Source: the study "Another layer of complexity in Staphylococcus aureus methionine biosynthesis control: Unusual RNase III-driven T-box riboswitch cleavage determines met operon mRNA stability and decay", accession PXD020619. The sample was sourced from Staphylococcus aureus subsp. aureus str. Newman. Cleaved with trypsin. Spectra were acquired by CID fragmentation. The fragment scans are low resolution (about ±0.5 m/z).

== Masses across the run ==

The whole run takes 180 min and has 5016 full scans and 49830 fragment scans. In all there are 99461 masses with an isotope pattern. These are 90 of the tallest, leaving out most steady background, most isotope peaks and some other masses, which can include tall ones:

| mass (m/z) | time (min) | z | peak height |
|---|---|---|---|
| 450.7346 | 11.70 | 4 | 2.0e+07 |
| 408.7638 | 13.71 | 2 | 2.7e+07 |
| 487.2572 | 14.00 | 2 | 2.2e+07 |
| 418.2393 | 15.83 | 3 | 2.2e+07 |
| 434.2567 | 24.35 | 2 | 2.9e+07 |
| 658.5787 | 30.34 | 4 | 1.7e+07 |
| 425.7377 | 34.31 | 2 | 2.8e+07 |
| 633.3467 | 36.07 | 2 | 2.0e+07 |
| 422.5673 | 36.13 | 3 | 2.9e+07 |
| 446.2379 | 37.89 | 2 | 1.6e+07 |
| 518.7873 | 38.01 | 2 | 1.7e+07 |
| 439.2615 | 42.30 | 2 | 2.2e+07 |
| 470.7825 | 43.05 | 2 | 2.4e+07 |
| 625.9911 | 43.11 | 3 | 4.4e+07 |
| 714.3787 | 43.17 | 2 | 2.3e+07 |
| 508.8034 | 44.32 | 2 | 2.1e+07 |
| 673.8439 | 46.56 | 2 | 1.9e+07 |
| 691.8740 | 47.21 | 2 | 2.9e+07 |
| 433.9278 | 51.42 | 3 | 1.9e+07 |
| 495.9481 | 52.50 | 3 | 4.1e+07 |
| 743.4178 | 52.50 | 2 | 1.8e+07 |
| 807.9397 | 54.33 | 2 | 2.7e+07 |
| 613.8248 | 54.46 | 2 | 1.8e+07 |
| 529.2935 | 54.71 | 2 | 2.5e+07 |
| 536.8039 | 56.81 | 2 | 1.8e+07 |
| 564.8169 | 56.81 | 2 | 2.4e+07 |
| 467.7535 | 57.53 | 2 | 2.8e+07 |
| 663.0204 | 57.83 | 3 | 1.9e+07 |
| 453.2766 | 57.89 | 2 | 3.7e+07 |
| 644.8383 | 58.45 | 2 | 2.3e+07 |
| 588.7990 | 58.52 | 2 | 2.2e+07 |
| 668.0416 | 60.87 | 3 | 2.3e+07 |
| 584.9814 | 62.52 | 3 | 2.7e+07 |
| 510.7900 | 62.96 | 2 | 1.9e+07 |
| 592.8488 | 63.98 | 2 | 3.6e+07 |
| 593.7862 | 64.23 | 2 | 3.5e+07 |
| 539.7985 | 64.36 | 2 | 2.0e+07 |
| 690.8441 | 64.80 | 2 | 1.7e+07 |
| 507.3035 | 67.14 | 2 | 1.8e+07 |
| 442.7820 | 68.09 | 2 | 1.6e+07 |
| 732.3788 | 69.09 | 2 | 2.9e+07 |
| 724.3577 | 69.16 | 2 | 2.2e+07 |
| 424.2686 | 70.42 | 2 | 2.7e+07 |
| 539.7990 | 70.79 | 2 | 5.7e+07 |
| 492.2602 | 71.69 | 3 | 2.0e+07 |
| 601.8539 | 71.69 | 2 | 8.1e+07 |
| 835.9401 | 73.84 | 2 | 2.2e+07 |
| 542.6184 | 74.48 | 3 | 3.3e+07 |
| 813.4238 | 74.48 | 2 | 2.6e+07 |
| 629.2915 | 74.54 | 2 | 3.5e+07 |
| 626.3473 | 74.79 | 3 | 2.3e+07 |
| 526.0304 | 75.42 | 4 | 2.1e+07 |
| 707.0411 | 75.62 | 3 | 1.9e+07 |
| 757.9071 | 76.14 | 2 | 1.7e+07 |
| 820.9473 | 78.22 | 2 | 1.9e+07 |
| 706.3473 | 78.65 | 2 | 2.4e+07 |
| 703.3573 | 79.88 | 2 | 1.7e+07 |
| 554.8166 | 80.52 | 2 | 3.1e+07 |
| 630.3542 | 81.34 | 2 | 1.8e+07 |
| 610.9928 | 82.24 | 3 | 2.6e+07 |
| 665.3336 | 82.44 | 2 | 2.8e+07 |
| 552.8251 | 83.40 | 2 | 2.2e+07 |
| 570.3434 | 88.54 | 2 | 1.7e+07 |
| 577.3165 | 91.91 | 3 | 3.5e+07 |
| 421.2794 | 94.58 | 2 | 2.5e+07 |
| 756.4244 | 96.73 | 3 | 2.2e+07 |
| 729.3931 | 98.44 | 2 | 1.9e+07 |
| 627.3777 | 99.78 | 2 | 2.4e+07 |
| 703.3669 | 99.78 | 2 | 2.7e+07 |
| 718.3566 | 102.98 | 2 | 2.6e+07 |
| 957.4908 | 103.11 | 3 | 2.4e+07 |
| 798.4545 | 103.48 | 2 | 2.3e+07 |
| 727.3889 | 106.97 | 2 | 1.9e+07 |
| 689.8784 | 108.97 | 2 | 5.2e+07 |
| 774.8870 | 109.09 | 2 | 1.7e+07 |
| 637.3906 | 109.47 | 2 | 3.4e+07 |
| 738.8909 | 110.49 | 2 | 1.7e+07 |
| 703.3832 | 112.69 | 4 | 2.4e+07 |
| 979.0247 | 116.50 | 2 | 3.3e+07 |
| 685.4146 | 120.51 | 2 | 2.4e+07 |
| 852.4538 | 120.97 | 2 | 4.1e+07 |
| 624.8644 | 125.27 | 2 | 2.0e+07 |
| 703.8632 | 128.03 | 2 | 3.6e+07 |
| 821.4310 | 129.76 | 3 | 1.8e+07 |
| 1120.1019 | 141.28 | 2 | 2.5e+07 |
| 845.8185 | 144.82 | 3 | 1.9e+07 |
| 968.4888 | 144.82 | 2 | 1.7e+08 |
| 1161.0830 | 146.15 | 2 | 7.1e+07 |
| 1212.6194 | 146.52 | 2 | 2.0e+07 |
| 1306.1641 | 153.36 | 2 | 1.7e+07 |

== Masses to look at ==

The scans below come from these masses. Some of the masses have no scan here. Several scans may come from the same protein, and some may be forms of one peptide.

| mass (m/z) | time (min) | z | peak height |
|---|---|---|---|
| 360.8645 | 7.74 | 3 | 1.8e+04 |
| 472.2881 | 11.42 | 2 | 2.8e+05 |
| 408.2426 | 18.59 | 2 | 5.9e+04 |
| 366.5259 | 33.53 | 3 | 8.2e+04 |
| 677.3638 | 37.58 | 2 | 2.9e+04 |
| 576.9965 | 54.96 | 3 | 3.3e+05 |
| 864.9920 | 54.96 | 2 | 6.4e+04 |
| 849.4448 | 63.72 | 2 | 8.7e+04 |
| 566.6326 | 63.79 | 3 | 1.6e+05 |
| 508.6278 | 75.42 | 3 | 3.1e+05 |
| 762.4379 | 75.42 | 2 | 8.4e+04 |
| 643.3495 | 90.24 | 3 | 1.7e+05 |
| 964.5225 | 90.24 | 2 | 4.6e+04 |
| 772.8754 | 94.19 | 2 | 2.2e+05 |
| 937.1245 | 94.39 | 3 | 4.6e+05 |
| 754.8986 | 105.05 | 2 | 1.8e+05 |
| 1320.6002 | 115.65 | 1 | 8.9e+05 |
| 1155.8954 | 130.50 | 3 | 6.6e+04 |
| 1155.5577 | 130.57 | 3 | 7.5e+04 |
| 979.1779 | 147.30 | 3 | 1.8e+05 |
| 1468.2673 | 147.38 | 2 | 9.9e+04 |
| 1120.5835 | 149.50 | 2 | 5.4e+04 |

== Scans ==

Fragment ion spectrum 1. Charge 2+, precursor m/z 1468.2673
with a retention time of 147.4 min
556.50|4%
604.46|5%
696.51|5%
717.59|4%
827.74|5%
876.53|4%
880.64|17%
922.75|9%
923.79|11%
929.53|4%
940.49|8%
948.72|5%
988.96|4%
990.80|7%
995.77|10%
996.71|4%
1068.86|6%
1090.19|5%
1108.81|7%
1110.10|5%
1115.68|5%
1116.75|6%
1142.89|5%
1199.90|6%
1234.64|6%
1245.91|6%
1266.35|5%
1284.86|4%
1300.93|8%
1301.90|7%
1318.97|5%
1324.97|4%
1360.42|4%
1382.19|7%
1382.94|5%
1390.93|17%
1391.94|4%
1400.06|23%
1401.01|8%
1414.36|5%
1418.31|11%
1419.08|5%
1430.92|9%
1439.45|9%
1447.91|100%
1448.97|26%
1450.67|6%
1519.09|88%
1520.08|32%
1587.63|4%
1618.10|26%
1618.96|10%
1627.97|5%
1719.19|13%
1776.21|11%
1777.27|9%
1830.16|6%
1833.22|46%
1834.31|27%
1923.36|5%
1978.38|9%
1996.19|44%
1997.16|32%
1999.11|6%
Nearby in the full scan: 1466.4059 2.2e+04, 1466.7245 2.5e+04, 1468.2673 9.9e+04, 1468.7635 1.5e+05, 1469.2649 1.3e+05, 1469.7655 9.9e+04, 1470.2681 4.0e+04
Ion assignments:
mz,ion
604.46,y5+
717.59,y6+ +I
880.64,y7+ +Y
995.77,y8+ +D
1108.81,y9+ +I
1390.93,y12+ +PNA
1447.91,y13+ +G
1519.09,y14+ +A
1618.10,y15+ +V
1719.19,y16+ +T
1776.21,y17+ +G
1833.22,y18+ +G
1996.19,y19+ +Y
556.50,b6+
827.74,b9+ +LSA
1318.97,b14+
1430.92,y13-NH3+
922.75,b10-H2O+
923.79,b10-NH3+
1142.89,b12-H2O+
1199.90,b13-H2O+
1300.93,b14-H2O+
1400.06,b15-H2O+
1923.36,b21-H2O+
996.71,y8+ isotope
1391.94,y12+ isotope
1448.97,y13+ isotope
1520.08,y14+ isotope
1618.96,y15+ isotope
1777.27,y17+ isotope
1834.31,y18+ isotope
1997.16,y19+ isotope
Peptide: LGANSLLSAIYGGTVAGPNAIDYISNIDR 0.99
Source protein: succinate dehydrogenase (sdhA, A0A0H3K851)

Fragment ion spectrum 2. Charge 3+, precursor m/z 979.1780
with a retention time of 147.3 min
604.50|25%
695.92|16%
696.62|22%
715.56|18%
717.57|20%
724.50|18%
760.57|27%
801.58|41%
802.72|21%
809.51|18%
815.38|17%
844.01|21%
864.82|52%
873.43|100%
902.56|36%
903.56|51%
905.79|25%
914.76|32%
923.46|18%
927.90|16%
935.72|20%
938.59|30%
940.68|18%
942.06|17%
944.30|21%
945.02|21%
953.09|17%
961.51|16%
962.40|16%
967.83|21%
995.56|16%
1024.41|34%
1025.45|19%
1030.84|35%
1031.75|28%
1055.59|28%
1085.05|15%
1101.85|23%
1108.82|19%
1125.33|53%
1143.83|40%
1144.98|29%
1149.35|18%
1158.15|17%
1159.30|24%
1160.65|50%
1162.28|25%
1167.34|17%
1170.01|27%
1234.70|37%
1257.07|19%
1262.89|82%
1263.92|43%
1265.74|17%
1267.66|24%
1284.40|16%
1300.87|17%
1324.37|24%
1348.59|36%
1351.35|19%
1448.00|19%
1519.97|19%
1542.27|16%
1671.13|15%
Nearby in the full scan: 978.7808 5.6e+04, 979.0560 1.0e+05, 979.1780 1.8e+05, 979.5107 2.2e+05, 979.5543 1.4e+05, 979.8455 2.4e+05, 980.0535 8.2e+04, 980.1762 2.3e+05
The same neutral mass as scan 1, in a different charge state and at about the same time. The peaks in common include scan 1's y5+, y6+ and y8+.
Ion assignments:
mz,ion
604.50,y5+
717.57,y6+ +I
995.56,y8+ +DY
695.92,y12++
724.50,y13++ +G
940.68,b10+
1160.65,b12+ +YG
914.76,b20++
923.46,b10-NH3+
809.51,y15++ or b9-H2O+
Peptide: LGANSLLSAIYGGTVAGPNAIDYISNIDR 0.90
Source protein: succinate dehydrogenase (sdhA, A0A0H3K851)

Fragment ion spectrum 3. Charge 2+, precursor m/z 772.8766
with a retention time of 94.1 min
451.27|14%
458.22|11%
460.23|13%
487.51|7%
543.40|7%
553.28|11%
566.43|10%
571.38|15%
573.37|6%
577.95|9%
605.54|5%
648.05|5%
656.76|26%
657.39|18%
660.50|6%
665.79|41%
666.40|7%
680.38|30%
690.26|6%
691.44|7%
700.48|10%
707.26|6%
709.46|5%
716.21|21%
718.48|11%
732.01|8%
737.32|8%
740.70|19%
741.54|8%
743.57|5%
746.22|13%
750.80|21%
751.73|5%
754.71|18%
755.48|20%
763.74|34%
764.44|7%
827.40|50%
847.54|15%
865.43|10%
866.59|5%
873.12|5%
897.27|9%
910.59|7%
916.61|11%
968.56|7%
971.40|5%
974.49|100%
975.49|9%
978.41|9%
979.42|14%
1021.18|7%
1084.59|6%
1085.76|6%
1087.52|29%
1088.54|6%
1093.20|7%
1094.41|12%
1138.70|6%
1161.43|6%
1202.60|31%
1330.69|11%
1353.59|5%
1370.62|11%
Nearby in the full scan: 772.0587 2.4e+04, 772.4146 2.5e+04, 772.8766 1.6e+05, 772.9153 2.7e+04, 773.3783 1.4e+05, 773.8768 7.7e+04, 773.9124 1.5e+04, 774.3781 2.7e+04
Ion assignments:
mz,ion
451.27,y3+ +YLR
566.43,y4+ +D
680.38,y5+ +N
827.40,y6+ +M[Oxidation]
974.49,y7+ +F
1087.52,y8+ +L
1202.60,y9+ +D
1330.69,y10+ +Q
665.79,y10++
458.22,b4+
571.38,b5+ +L
718.48,b6+ +F
865.43,b7+ +M[Oxidation]
979.42,b8+ +N
1094.41,b9+ +D
1370.62,b11+ +YL
553.28,b5-H2O+
700.48,b6-H2O+
1353.59,b11-NH3+
543.40,a5+
763.74,precursor-H2O++
866.59,b7+ isotope
975.49,y7+ isotope
1088.54,y8+ isotope
Peptide: LTQDLFM[Oxidation]NDYLR 0.99
Source protein: Glycerol-3-phosphate dehydrogenase [NAD(P)+] (gpsA, A6QH23)

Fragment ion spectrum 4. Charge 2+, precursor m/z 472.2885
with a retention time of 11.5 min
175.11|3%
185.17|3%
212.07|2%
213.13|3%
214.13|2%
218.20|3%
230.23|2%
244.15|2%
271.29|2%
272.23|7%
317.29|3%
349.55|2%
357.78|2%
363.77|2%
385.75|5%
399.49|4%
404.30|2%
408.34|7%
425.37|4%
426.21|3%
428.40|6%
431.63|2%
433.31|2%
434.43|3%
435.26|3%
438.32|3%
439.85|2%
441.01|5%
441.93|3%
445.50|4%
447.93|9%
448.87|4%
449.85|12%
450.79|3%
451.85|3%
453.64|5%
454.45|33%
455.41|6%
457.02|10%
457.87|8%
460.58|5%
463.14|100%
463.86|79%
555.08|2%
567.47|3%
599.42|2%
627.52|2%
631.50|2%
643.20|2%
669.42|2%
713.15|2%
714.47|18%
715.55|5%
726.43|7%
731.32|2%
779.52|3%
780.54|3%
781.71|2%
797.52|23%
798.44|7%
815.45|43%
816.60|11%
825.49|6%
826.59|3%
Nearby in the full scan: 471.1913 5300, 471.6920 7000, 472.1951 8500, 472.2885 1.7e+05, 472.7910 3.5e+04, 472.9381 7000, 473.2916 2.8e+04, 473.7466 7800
Ion assignments:
mz,ion
218.20,y2+ +AK
317.29,y3+ +V
454.45,y4+ +H
567.47,y5+ +I
714.47,y6+ +F
357.78,y6++
815.45,y7+ +T
230.23,b2+ +KT
627.52,b5+ +FIH
726.43,b6+ +V
797.52,b7+ +A
213.13,b2-NH3+
779.52,b7-H2O+
780.54,b7-NH3+
463.14,precursor-H2O++
455.41,y4+ isotope
715.55,y6+ isotope
816.60,y7+ isotope
Peptide: KTFIHVAK 0.99
Source protein: Glycerol-3-phosphate dehydrogenase [NAD(P)+] (gpsA, A6QH23)

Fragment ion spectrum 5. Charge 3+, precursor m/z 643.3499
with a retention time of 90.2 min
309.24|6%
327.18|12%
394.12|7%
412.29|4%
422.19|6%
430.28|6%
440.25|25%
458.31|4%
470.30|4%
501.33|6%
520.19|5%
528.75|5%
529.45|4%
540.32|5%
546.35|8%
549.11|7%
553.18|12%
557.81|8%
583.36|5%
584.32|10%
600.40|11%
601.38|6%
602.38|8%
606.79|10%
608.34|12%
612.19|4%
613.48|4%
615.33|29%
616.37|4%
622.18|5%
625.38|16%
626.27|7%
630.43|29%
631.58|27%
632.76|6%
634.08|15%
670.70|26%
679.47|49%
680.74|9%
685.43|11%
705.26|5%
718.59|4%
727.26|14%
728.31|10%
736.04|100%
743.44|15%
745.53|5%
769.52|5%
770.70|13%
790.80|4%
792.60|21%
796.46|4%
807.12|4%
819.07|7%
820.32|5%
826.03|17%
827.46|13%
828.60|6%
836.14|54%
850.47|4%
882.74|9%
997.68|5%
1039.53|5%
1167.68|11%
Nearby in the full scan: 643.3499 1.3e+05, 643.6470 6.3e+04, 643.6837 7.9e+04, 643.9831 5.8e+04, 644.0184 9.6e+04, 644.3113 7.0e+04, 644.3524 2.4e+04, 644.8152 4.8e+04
Ion assignments:
mz,ion
501.33,y4+
630.43,y5+ +E
743.44,y6+ +I
615.33,y10++
679.47,y11++ +Q
736.04,y12++ +L
792.60,y13++ +L
836.14,y14++ +S
600.40,y15+++ +Q
458.31,b4+
529.45,b9++
327.18,b3-H2O+
440.25,b4-H2O+
553.18,b5-H2O+
796.46,b7-H2O+
1039.53,b9-H2O+
584.32,b10-H2O++
826.03,b14-H2O++
882.74,b15-H2O++
Peptide: EQSLLQDDKQIEQIIK 0.99
Source protein: Uncharacterized protein SAV1409 (SAV1409, Q99U78)

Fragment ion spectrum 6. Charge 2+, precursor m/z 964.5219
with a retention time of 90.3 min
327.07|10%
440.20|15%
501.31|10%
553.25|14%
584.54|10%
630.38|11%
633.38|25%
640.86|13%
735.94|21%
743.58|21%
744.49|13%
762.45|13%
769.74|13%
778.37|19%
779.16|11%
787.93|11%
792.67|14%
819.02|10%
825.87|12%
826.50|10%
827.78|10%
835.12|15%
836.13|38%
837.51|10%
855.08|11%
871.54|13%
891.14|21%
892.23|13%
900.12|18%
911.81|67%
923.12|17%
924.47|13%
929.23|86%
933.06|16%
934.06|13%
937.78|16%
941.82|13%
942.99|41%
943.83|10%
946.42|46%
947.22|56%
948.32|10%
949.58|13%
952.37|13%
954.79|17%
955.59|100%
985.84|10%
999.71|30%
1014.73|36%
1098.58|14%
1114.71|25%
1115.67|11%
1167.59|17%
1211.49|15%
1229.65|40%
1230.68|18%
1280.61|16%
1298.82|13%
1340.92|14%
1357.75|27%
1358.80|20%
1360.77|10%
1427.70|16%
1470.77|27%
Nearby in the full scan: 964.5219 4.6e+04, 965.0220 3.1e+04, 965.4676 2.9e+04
The same neutral mass as scan 5, in a different charge state and at about the same time. Recurring here: scan 5's y4+, y5+, y6+, y12++, y13++ and y14++.
Ion assignments:
mz,ion
501.31,y4+
630.38,y5+ +E
743.58,y6+ +I
871.54,y7+ +Q
999.71,y8+ +K
1114.71,y9+ +D
1229.65,y10+ +D
1357.75,y11+ +Q
1470.77,y12+ +L
735.94,y12++
792.67,y13++ +L
836.13,y14++ +S
900.12,y15++ +Q
929.23,b8+
1298.82,b11+ +KQI
1427.70,b12+ +E
835.12,b14++ +QI
327.07,b3-H2O+
440.20,b4-H2O+
553.25,b5-H2O+
1167.59,b10-H2O+
1280.61,b11-H2O+
955.59,precursor-H2O++
744.49,y6+ isotope
1115.67,y9+ isotope
1230.68,y10+ isotope
1358.80,y11+ isotope
Peptide: EQSLLQDDKQIEQIIK 0.99
Source protein: Uncharacterized protein SAV1409 (SAV1409, Q99U78)

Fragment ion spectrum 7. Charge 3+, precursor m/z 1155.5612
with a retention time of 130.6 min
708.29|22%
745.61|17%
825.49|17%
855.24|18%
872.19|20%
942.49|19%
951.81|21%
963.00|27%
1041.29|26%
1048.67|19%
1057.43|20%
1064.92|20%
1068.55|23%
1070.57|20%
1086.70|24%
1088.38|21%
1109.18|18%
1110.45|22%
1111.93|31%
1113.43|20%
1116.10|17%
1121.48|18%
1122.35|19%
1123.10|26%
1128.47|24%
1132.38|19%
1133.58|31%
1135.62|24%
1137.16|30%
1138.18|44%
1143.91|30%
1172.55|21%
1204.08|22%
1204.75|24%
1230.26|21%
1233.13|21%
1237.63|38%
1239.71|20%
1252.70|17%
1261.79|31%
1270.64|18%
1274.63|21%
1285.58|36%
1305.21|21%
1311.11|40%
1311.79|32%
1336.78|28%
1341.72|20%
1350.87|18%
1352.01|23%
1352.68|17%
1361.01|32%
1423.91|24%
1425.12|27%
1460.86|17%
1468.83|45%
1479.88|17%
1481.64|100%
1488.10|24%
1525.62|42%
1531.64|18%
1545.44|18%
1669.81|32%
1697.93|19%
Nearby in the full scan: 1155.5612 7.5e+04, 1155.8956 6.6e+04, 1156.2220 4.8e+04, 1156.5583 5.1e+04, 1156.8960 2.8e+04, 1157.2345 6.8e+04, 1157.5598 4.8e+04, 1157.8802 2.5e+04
Ion assignments:
mz,ion
1237.63,y11+
1336.78,y12+ +V
1423.91,y13+ +S
1697.93,y15+ +NC[Carbamidomethyl]
963.00,y17++ +QV
1204.08,y21++
1261.79,y22++ +D
1311.11,y23++ +V
1361.01,y24++ +V
1468.83,y26++ +SE
1525.62,y27++ +L
942.49,b9+
1064.92,b19++
1285.58,b23++
825.49,b8-H2O+ or b15-H2O++
Peptide: LAETLSEVVDTPM[Oxidation]HQVNC[Carbamidomethyl]SVDLDTESLLGFK as its M+1 isotope 0.80 / LAETLSEVVDTP[Oxidation]MHQVNC[Carbamidomethyl]SVDLDTESLLGFK as its M+1 isotope 0.05
The site of the modification is ambiguous.
Source protein: Uncharacterized protein SAV1409 (SAV1409, Q99U78)

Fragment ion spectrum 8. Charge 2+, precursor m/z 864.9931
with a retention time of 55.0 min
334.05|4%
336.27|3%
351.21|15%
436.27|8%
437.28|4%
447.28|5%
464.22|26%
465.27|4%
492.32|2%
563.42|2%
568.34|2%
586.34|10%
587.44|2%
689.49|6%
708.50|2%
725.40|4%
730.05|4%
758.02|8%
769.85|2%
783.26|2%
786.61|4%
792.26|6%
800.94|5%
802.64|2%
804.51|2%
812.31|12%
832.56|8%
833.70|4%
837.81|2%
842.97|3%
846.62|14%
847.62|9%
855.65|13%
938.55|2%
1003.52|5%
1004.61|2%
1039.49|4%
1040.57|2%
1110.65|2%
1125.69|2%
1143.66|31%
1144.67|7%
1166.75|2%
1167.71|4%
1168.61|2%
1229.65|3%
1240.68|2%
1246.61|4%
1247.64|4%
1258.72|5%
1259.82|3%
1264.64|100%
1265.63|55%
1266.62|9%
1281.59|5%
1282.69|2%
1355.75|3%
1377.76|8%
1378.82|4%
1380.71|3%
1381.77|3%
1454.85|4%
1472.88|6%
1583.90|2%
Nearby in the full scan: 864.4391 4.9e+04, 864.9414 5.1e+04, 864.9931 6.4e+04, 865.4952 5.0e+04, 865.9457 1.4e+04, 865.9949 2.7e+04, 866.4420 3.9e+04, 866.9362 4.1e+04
Ion assignments:
mz,ion
832.56,y7+
1143.66,y10+ +PTL
1258.72,y11+ +D
1472.88,y13+ +TI
800.94,y14++ +Q
586.34,b5+
1355.75,b12+
464.22,y8-H2O++
1125.69,y10-H2O+
1583.90,y14-NH3+
568.34,b5-H2O+
587.44,b5+ isotope
833.70,y7+ isotope
1144.67,y10+ isotope
1259.82,y11+ isotope
Peptide: KQTIDPTLTLEDVKK 0.99
Source protein: RNA polymerase sigma factor SigA (sigA, P0A0I8)

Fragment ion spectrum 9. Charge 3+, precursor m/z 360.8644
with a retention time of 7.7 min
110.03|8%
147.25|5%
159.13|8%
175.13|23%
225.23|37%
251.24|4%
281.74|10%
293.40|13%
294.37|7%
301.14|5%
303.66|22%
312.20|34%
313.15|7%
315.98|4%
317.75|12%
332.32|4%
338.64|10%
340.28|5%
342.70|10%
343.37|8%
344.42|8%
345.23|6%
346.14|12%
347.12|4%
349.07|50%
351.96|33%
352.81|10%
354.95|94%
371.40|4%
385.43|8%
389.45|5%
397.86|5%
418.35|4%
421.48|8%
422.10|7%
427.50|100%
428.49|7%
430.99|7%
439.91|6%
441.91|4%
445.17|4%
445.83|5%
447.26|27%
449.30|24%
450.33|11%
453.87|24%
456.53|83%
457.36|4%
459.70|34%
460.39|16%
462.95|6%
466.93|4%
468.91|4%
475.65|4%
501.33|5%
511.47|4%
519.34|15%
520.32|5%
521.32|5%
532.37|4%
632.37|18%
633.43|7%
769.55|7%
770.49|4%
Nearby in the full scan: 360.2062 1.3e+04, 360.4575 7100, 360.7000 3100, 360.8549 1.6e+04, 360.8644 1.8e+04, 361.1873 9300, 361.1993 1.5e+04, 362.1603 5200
Ion assignments:
mz,ion
175.13,y1+ +R
312.20,y2+ +H
449.30,y3+ +H
225.23,y3++
281.74,y4++ +L
332.32,y5++ +T
462.95,y8++ +FGG
418.35,b4+
519.34,b5+ +T
632.37,b6+ +L
769.55,b7+ +H
385.43,b7++
453.87,b8++ or y8-H2O++
354.95,precursor-H2O+++
110.03,immonium H
520.32,b5+ isotope
633.43,b6+ isotope
770.49,b7+ isotope
Peptide: RFGGTLHHR 0.99
Source protein: succinate dehydrogenase (sdhA, A0A0H3K851)

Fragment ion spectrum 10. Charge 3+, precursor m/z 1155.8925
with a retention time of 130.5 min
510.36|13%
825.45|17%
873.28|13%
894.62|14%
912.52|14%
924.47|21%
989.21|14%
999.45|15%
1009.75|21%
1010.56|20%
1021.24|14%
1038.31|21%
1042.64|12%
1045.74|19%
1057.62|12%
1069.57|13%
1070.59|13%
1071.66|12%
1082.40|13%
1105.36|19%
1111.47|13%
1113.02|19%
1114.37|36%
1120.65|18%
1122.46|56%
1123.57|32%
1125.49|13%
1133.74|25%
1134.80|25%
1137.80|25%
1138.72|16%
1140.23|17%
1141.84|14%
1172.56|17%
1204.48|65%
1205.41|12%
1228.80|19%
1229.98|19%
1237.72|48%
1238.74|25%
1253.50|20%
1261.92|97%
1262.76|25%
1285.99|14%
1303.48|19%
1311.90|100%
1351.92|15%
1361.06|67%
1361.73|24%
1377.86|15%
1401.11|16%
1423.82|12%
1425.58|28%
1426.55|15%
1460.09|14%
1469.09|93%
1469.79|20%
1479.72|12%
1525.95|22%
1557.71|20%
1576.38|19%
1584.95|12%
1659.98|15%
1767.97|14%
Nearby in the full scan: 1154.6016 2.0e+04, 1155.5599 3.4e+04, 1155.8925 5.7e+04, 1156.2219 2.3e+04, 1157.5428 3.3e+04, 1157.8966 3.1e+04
Ion assignments:
mz,ion
894.62,y8+
1009.75,y9+ +D
1122.46,y10+ +L
1237.72,y11+ +D
1423.82,y13+ +SV
1204.48,y21++
1261.92,y22++ +D
1311.90,y23++ +V
1361.06,y24++ +V
1469.09,y26++ +SE
1525.95,y27++ +L
1576.38,y28++ +T
1057.62,b10+
1114.37,b20++
1228.80,b22++ +DL
1401.11,b25++ +DTE
1557.71,b28++ +SLL
1659.98,b30++ +GF
510.36,b5-H2O+
924.47,b9-H2O+
825.45,b8-H2O+ or b15-H2O++
1123.57,y10+ isotope
1238.74,y11+ isotope
Peptide: LAETLSEVVDTPM[Oxidation]HQVN[Deamidated]C[Carbamidomethyl]SVDLDTESLLGFK as its M+1 isotope 0.50 / LAETLSEVVDTPM[Oxidation]HQ[Deamidated]VNC[Carbamidomethyl]SVDLDTESLLGFK as its M+1 isotope 0.40
Source protein: Uncharacterized protein SAV1409 (SAV1409, Q99U78)

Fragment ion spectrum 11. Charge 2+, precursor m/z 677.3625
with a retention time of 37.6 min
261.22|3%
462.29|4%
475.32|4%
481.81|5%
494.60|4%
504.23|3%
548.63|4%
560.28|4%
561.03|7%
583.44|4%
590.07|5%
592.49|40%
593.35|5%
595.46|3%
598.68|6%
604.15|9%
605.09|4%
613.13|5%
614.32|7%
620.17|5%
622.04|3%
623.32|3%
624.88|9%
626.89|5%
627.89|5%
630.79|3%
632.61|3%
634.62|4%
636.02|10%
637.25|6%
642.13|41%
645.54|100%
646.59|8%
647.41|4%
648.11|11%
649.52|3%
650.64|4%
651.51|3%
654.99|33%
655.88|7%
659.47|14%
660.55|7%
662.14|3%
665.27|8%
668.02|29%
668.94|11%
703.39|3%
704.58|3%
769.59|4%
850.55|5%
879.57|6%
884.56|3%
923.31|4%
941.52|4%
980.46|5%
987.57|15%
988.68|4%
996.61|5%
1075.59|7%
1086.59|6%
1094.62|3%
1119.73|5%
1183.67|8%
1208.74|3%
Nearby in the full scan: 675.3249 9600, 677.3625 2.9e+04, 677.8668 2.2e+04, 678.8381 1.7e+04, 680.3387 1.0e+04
Ion assignments:
mz,ion
261.22,y2+ +NK
475.32,y4+ +TI
703.39,y6+ +VE
850.55,y7+ +M[Oxidation]
987.57,y8+ +H
1086.59,y9+ +V
1183.67,y10+ +P
592.49,y10++
879.57,b7+
980.46,b8+ +T
1075.59,b9-H2O+
988.68,y8+ isotope
Peptide: [Carbamidomethyl]-IPVHM[Oxidation]VETINK 0.85
Source protein: RNA polymerase sigma factor SigA (sigA, P0A0I8)

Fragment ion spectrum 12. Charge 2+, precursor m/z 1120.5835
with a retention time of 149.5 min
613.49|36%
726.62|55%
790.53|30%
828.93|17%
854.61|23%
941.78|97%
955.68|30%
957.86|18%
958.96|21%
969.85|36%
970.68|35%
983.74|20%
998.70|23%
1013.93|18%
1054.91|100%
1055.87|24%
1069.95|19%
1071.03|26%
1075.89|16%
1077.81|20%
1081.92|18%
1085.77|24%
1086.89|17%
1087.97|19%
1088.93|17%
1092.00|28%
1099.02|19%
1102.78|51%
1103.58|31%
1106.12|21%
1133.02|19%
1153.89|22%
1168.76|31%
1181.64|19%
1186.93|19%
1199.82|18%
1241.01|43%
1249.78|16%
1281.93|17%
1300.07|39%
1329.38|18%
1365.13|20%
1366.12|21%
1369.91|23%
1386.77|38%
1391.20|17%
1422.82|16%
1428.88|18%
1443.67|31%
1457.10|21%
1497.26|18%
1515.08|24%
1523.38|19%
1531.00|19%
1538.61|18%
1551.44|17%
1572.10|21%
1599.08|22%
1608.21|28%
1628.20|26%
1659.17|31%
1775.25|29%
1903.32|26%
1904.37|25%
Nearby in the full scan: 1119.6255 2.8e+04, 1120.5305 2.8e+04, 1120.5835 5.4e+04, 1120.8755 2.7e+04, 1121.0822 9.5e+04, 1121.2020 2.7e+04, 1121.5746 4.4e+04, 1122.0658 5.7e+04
Ion assignments:
mz,ion
613.49,y4+
726.62,y5+ +L
941.78,y7+ +SQ
1054.91,y8+ +L
1153.89,y9+ +V
1241.01,y10+ +S
1457.10,y12+ +SE
1572.10,y13+ +D
1659.17,y14+ +S
957.86,y17++ +AAL
1087.97,b11+
1186.93,b12+ +V
1300.07,b13+ +L
1515.08,b15+ +SQ
1628.20,b16+ +L
1775.25,b17+ +F
1903.32,b18+ +Q
983.74,b10-NH3+
1281.93,b13-H2O+
854.61,y6+ or b9-NH3+
1369.91,y11+ or b14-NH3+
1055.87,y8+ isotope
1904.37,b18+ isotope
Peptide: NVIAALSDSESVLSQLFQYR 0.99
Source protein: Gluconeogenesis factor (NWMN_0734, A0A0H3KBJ9)

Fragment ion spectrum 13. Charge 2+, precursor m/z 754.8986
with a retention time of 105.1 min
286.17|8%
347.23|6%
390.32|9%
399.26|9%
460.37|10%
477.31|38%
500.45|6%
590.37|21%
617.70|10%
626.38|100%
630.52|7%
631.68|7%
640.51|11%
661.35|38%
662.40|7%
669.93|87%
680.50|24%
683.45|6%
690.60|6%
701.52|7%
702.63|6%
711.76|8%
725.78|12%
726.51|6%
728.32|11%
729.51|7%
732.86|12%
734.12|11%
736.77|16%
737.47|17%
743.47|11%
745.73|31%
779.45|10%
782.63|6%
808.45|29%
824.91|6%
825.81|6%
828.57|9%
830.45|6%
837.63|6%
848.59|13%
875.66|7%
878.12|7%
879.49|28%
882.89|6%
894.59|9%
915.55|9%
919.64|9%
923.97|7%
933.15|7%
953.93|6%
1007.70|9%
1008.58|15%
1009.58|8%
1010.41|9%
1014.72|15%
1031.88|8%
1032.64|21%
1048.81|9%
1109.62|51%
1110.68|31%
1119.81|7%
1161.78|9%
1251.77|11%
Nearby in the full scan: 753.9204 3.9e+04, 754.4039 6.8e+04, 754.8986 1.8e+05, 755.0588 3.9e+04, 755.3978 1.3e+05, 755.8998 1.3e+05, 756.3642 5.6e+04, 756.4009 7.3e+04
Ion assignments:
mz,ion
390.32,y4+
477.31,y5+ +S
590.37,y6+ +I
661.35,y7+ +A
808.45,y8+ +F
879.49,y9+ +A
1007.70,y10+ +Q
1251.77,y12+ +PF
626.38,y12++
669.93,y13++ +S
726.51,y14++ +I
630.52,b6+
701.52,b7+ +A
848.59,b8+ +F
919.64,b9+ +A
1032.64,b10+ +I
683.45,b7-H2O+
830.45,b8-H2O+
745.73,precursor-H2O++
662.40,y7+ isotope
Peptide: GISPFQAFAISAGSR 0.99
Source protein: Sodium:alanine symporter family protein (NWMN_1269, A0A0H3K8F6)

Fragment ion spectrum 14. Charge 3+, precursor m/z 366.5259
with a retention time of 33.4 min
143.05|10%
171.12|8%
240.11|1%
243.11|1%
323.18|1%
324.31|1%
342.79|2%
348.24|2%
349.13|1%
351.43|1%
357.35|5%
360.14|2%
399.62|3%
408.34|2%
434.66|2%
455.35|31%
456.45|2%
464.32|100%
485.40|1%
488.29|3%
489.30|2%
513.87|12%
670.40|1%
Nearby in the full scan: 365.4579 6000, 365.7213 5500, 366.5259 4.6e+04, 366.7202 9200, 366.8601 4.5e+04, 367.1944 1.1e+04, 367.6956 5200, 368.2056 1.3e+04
Ion assignments:
mz,ion
408.34,y3+ +FNK
670.40,y5+ +FD
399.62,y6++ +K
464.32,y7++ +E
513.87,y8++ +V
171.12,b2+ +AV
455.35,y7-H2O++
143.05,a2+
Peptide: AVEKFDFNK 0.99
Source protein: RNA polymerase sigma factor SigA (sigA, P0A0I8)

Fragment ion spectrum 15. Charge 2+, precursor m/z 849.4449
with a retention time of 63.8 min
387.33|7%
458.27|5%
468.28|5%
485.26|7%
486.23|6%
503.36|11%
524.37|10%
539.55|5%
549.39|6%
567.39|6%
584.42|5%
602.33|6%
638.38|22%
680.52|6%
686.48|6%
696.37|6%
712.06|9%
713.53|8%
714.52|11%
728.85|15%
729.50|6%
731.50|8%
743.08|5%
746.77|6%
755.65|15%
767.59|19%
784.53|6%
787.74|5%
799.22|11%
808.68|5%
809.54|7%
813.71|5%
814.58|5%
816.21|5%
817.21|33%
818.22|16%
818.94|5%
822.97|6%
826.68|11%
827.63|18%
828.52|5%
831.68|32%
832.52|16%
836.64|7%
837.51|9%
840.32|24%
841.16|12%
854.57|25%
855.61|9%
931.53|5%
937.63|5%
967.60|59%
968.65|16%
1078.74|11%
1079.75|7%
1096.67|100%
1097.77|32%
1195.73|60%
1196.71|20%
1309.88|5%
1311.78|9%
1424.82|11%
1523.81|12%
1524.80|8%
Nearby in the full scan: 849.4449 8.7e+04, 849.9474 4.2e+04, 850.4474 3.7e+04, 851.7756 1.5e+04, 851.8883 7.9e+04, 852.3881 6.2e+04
Ion assignments:
mz,ion
387.33,y3+ +LVR
524.37,y4+ +H
638.38,y5+ +N
767.59,y6+ +E
854.57,y7+ +S
967.60,y8+ +I
1096.67,y9+ +E
1195.73,y10+ +V
712.06,y12++ +NL
755.65,y13++ +S
799.22,y14++ +S
503.36,b5+
602.33,b6+ +V
731.50,b7+ +E
931.53,b9+ +IS
1311.78,b12+ +ENH
1424.82,b13+ +L
1523.81,b14+ +V
836.64,y7-H2O+
837.51,y7-NH3+
1078.74,y9-H2O+
485.26,b5-H2O+
584.42,b6-H2O+
713.53,b7-H2O+
840.32,precursor-H2O++
855.61,y7+ isotope
968.65,y8+ isotope
1079.75,y9-H2O+ isotope
1097.77,y9+ isotope
1196.71,y10+ isotope
1524.80,b14+ isotope
Peptide: TSSNLVEISENHLVR 0.99
Source protein: Gluconeogenesis factor (NWMN_0734, A0A0H3KBJ9)

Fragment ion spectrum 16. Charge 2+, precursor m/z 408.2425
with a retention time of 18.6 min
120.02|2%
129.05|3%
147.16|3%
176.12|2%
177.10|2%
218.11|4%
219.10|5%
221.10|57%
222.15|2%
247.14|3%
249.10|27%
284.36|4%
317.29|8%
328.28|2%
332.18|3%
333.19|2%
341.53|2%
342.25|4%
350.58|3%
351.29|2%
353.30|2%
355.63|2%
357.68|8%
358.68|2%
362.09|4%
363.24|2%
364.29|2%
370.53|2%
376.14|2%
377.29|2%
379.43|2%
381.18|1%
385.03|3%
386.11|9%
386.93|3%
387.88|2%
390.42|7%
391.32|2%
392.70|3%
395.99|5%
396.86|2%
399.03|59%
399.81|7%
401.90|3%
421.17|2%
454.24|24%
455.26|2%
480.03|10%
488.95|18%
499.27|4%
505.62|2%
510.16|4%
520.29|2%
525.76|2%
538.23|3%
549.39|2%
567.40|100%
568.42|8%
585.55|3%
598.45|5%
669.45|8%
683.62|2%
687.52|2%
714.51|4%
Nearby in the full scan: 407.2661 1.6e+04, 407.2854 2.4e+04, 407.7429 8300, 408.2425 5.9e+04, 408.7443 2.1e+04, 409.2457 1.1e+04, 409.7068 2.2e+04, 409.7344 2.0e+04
Relative to scan 4, this peptide measures about 128.09 Da lighter. Shared peaks include scan 4's y2+, y3+, y4+, y5+ and y6+. Moved by the same mass: that scan's b5+ to 499.27 (b4+ here), b6+ to 598.45 (b5+ here), b7+ to 669.45 (b6+ here).
Ion assignments:
mz,ion
147.16,y1+ +K
218.11,y2+ +A
317.29,y3+ +V
454.24,y4+ +H
567.40,y5+ +I
714.51,y6+ +F
249.10,b2+ +TF
499.27,b4+ +IH
598.45,b5+ +V
669.45,b6+ +A
549.39,y5-H2O+
221.10,a2+
399.03,precursor-H2O++
120.02,immonium F
455.26,y4+ isotope
568.42,y5+ isotope
Peptide: TFIHVAK 0.99
Source protein: Glycerol-3-phosphate dehydrogenase [NAD(P)+] (gpsA, A6QH23)

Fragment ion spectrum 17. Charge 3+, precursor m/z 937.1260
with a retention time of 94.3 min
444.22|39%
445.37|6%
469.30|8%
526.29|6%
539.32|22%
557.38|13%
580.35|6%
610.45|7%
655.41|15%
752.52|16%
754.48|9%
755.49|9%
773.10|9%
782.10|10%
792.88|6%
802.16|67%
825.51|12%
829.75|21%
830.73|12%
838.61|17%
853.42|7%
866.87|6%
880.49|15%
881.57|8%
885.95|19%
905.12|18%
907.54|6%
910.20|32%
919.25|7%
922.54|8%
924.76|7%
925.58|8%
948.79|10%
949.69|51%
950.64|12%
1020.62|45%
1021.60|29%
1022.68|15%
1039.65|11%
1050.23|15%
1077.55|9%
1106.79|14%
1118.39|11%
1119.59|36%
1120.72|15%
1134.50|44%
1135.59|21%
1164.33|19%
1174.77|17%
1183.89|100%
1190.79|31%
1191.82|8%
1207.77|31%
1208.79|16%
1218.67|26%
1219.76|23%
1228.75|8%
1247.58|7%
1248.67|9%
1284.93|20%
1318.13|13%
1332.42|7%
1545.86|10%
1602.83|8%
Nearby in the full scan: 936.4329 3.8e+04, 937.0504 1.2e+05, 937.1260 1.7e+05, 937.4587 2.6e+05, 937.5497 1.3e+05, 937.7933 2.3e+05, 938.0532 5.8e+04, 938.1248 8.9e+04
Ion assignments:
mz,ion
444.22,y4+
557.38,y5+ +L
1077.55,y9+
1134.50,y10+ +G
1247.58,y11+ +I
1602.83,y14+ +PEE
802.16,y14++
885.95,y16++ +PA
1050.23,y19++ +GRD
1106.79,y20++ +L
1164.33,y21++ +D
1284.93,y23++ +LQ
924.76,b8+
1039.65,b9+ +D
1207.77,b11+ +PA
782.10,b14++ +PEE
838.61,b15++ +I
866.87,b16++ +G
1183.89,b21++
655.41,y6-NH3+
792.88,y14-H2O++
580.35,b5-H2O+
907.54,b8-NH3+
1119.59,b10-NH3+
773.10,b14-H2O++
922.54,b17-H2O++
1174.77,b21-H2O++
539.32,y5-H2O+ or y9++
445.37,y4+ isotope
1120.72,b10-NH3+ isotope
1135.59,y10+ isotope
1208.79,b11+ isotope
Peptide: QLLQDLGRDPAPEEIGEEM[Oxidation]DLPAEK 0.99
Source protein: RNA polymerase sigma factor SigA (sigA, P0A0I8)

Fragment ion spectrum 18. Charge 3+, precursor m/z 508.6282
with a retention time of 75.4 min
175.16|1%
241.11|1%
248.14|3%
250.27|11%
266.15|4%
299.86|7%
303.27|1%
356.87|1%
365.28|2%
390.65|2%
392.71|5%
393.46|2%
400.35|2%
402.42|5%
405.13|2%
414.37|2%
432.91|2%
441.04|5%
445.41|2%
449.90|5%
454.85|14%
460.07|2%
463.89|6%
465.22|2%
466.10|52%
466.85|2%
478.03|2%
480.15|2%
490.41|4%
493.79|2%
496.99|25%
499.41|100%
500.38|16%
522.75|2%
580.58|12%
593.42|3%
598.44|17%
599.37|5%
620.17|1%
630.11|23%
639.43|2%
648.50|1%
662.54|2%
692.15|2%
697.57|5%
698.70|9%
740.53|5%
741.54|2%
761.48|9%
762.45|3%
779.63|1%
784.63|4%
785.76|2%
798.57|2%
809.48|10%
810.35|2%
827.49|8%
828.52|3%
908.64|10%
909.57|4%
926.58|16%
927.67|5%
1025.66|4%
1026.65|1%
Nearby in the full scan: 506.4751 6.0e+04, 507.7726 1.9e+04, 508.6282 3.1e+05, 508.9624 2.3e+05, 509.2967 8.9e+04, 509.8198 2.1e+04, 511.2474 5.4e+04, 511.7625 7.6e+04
Ion assignments:
mz,ion
402.42,y3+ +VKR
499.41,y4+ +P
250.27,y4++
598.44,y5+ +V
299.86,y5++
697.57,y6+ +V
784.63,y7+ +S
392.71,y7++
580.58,y10++ +DLF
630.11,y11++ +V
698.70,y12++ +H
266.15,b3+ +GAH
365.28,b4+ +V
593.42,b6+ +DL
740.53,b7+ +F
827.49,b8+ +S
926.58,b9+ +V
463.89,b9++
1025.66,b10+ +V
248.14,b3-H2O+
809.48,b8-H2O+
908.64,b9-H2O+
454.85,b9-H2O++
466.10,y12+++ or y8++
500.38,y4+ isotope
599.37,y5+ isotope
741.54,b7+ isotope
785.76,y7+ isotope
810.35,b8-H2O+ isotope
828.52,b8+ isotope
909.57,b9-H2O+ isotope
927.67,b9+ isotope
1026.65,b10+ isotope
Peptide: GAHVDLFSVVPVKR 0.99
Source protein: succinate dehydrogenase (sdhA, A0A0H3K851)

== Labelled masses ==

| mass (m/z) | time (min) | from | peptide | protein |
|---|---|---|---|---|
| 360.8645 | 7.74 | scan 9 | RFGGTLHHR | sdhA |
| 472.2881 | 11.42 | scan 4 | KTFIHVAK | gpsA |
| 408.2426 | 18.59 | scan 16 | TFIHVAK | gpsA |
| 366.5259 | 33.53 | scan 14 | AVEKFDFNK | sigA |
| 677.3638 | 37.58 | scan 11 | [Carbamidomethyl]-IPVHM[Oxidation]VETINK | sigA |
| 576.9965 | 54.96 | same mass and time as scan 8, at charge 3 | KQTIDPTLTLEDVKK | sigA |
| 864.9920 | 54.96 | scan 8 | KQTIDPTLTLEDVKK | sigA |
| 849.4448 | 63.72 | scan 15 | TSSNLVEISENHLVR | Gluconeogenesis factor (A0A0H3KBJ9) |
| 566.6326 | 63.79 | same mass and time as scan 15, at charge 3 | TSSNLVEISENHLVR | Gluconeogenesis factor (A0A0H3KBJ9) |
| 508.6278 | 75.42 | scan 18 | GAHVDLFSVVPVKR | sdhA |
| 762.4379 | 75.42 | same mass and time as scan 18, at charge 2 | GAHVDLFSVVPVKR | sdhA |
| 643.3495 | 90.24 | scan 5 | EQSLLQDDKQIEQIIK | SAV1409 |
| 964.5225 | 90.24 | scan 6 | EQSLLQDDKQIEQIIK | SAV1409 |
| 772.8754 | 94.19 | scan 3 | LTQDLFM[Oxidation]NDYLR | gpsA |
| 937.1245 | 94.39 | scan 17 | QLLQDLGRDPAPEEIGEEM[Oxidation]DLPAEK | sigA |
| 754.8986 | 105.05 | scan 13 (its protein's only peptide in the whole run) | GISPFQAFAISAGSR | Sodium:alanine symporter family protein (A0A0H3K8F6) (rests on one peptide) |
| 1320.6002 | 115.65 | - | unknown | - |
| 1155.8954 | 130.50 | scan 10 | LAETLSEVVDTPM[Oxidation]HQVN[Deamidated]C[Carbamidomethyl]SVDLDTESLLGFK as its M+1 isotope (uncertain) | SAV1409 |
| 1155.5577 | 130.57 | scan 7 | LAETLSEVVDTPM[Oxidation]HQVNC[Carbamidomethyl]SVDLDTESLLGFK as its M+1 isotope (site uncertain) | SAV1409 |
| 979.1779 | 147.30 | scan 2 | LGANSLLSAIYGGTVAGPNAIDYISNIDR | sdhA |
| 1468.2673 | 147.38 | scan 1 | LGANSLLSAIYGGTVAGPNAIDYISNIDR | sdhA |
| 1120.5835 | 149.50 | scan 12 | NVIAALSDSESVLSQLFQYR | Gluconeogenesis factor (A0A0H3KBJ9) |

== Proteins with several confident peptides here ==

- Scans 1, 2, 9 and 18: 3 peptides of succinate dehydrogenase (sdhA, A0A0H3K851). These scans cover residues 26-39, 115-123 and 387-415 of its 588 residues.
- Scans 3, 4 and 16: 3 peptides of Glycerol-3-phosphate dehydrogenase [NAD(P)+] (gpsA, A6QH23). These scans cover residues 99-106 and 164-175 of its 332 residues.
- Scans 5, 6, 7 and 10: 2 peptides of Uncharacterized protein SAV1409 (SAV1409, Q99U78). These scans cover residues 40-70 and 183-198 of its 263 residues.
- Scans 8, 11, 14 and 17: 4 peptides of RNA polymerase sigma factor SigA (sigA, P0A0I8). These scans cover residues 10-24, 171-179, 208-218 and 225-249 of its 368 residues.
- Scans 12 and 15: 2 peptides of Gluconeogenesis factor (NWMN_0734, A0A0H3KBJ9). These scans cover residues 59-78 and 287-301 of its 331 residues.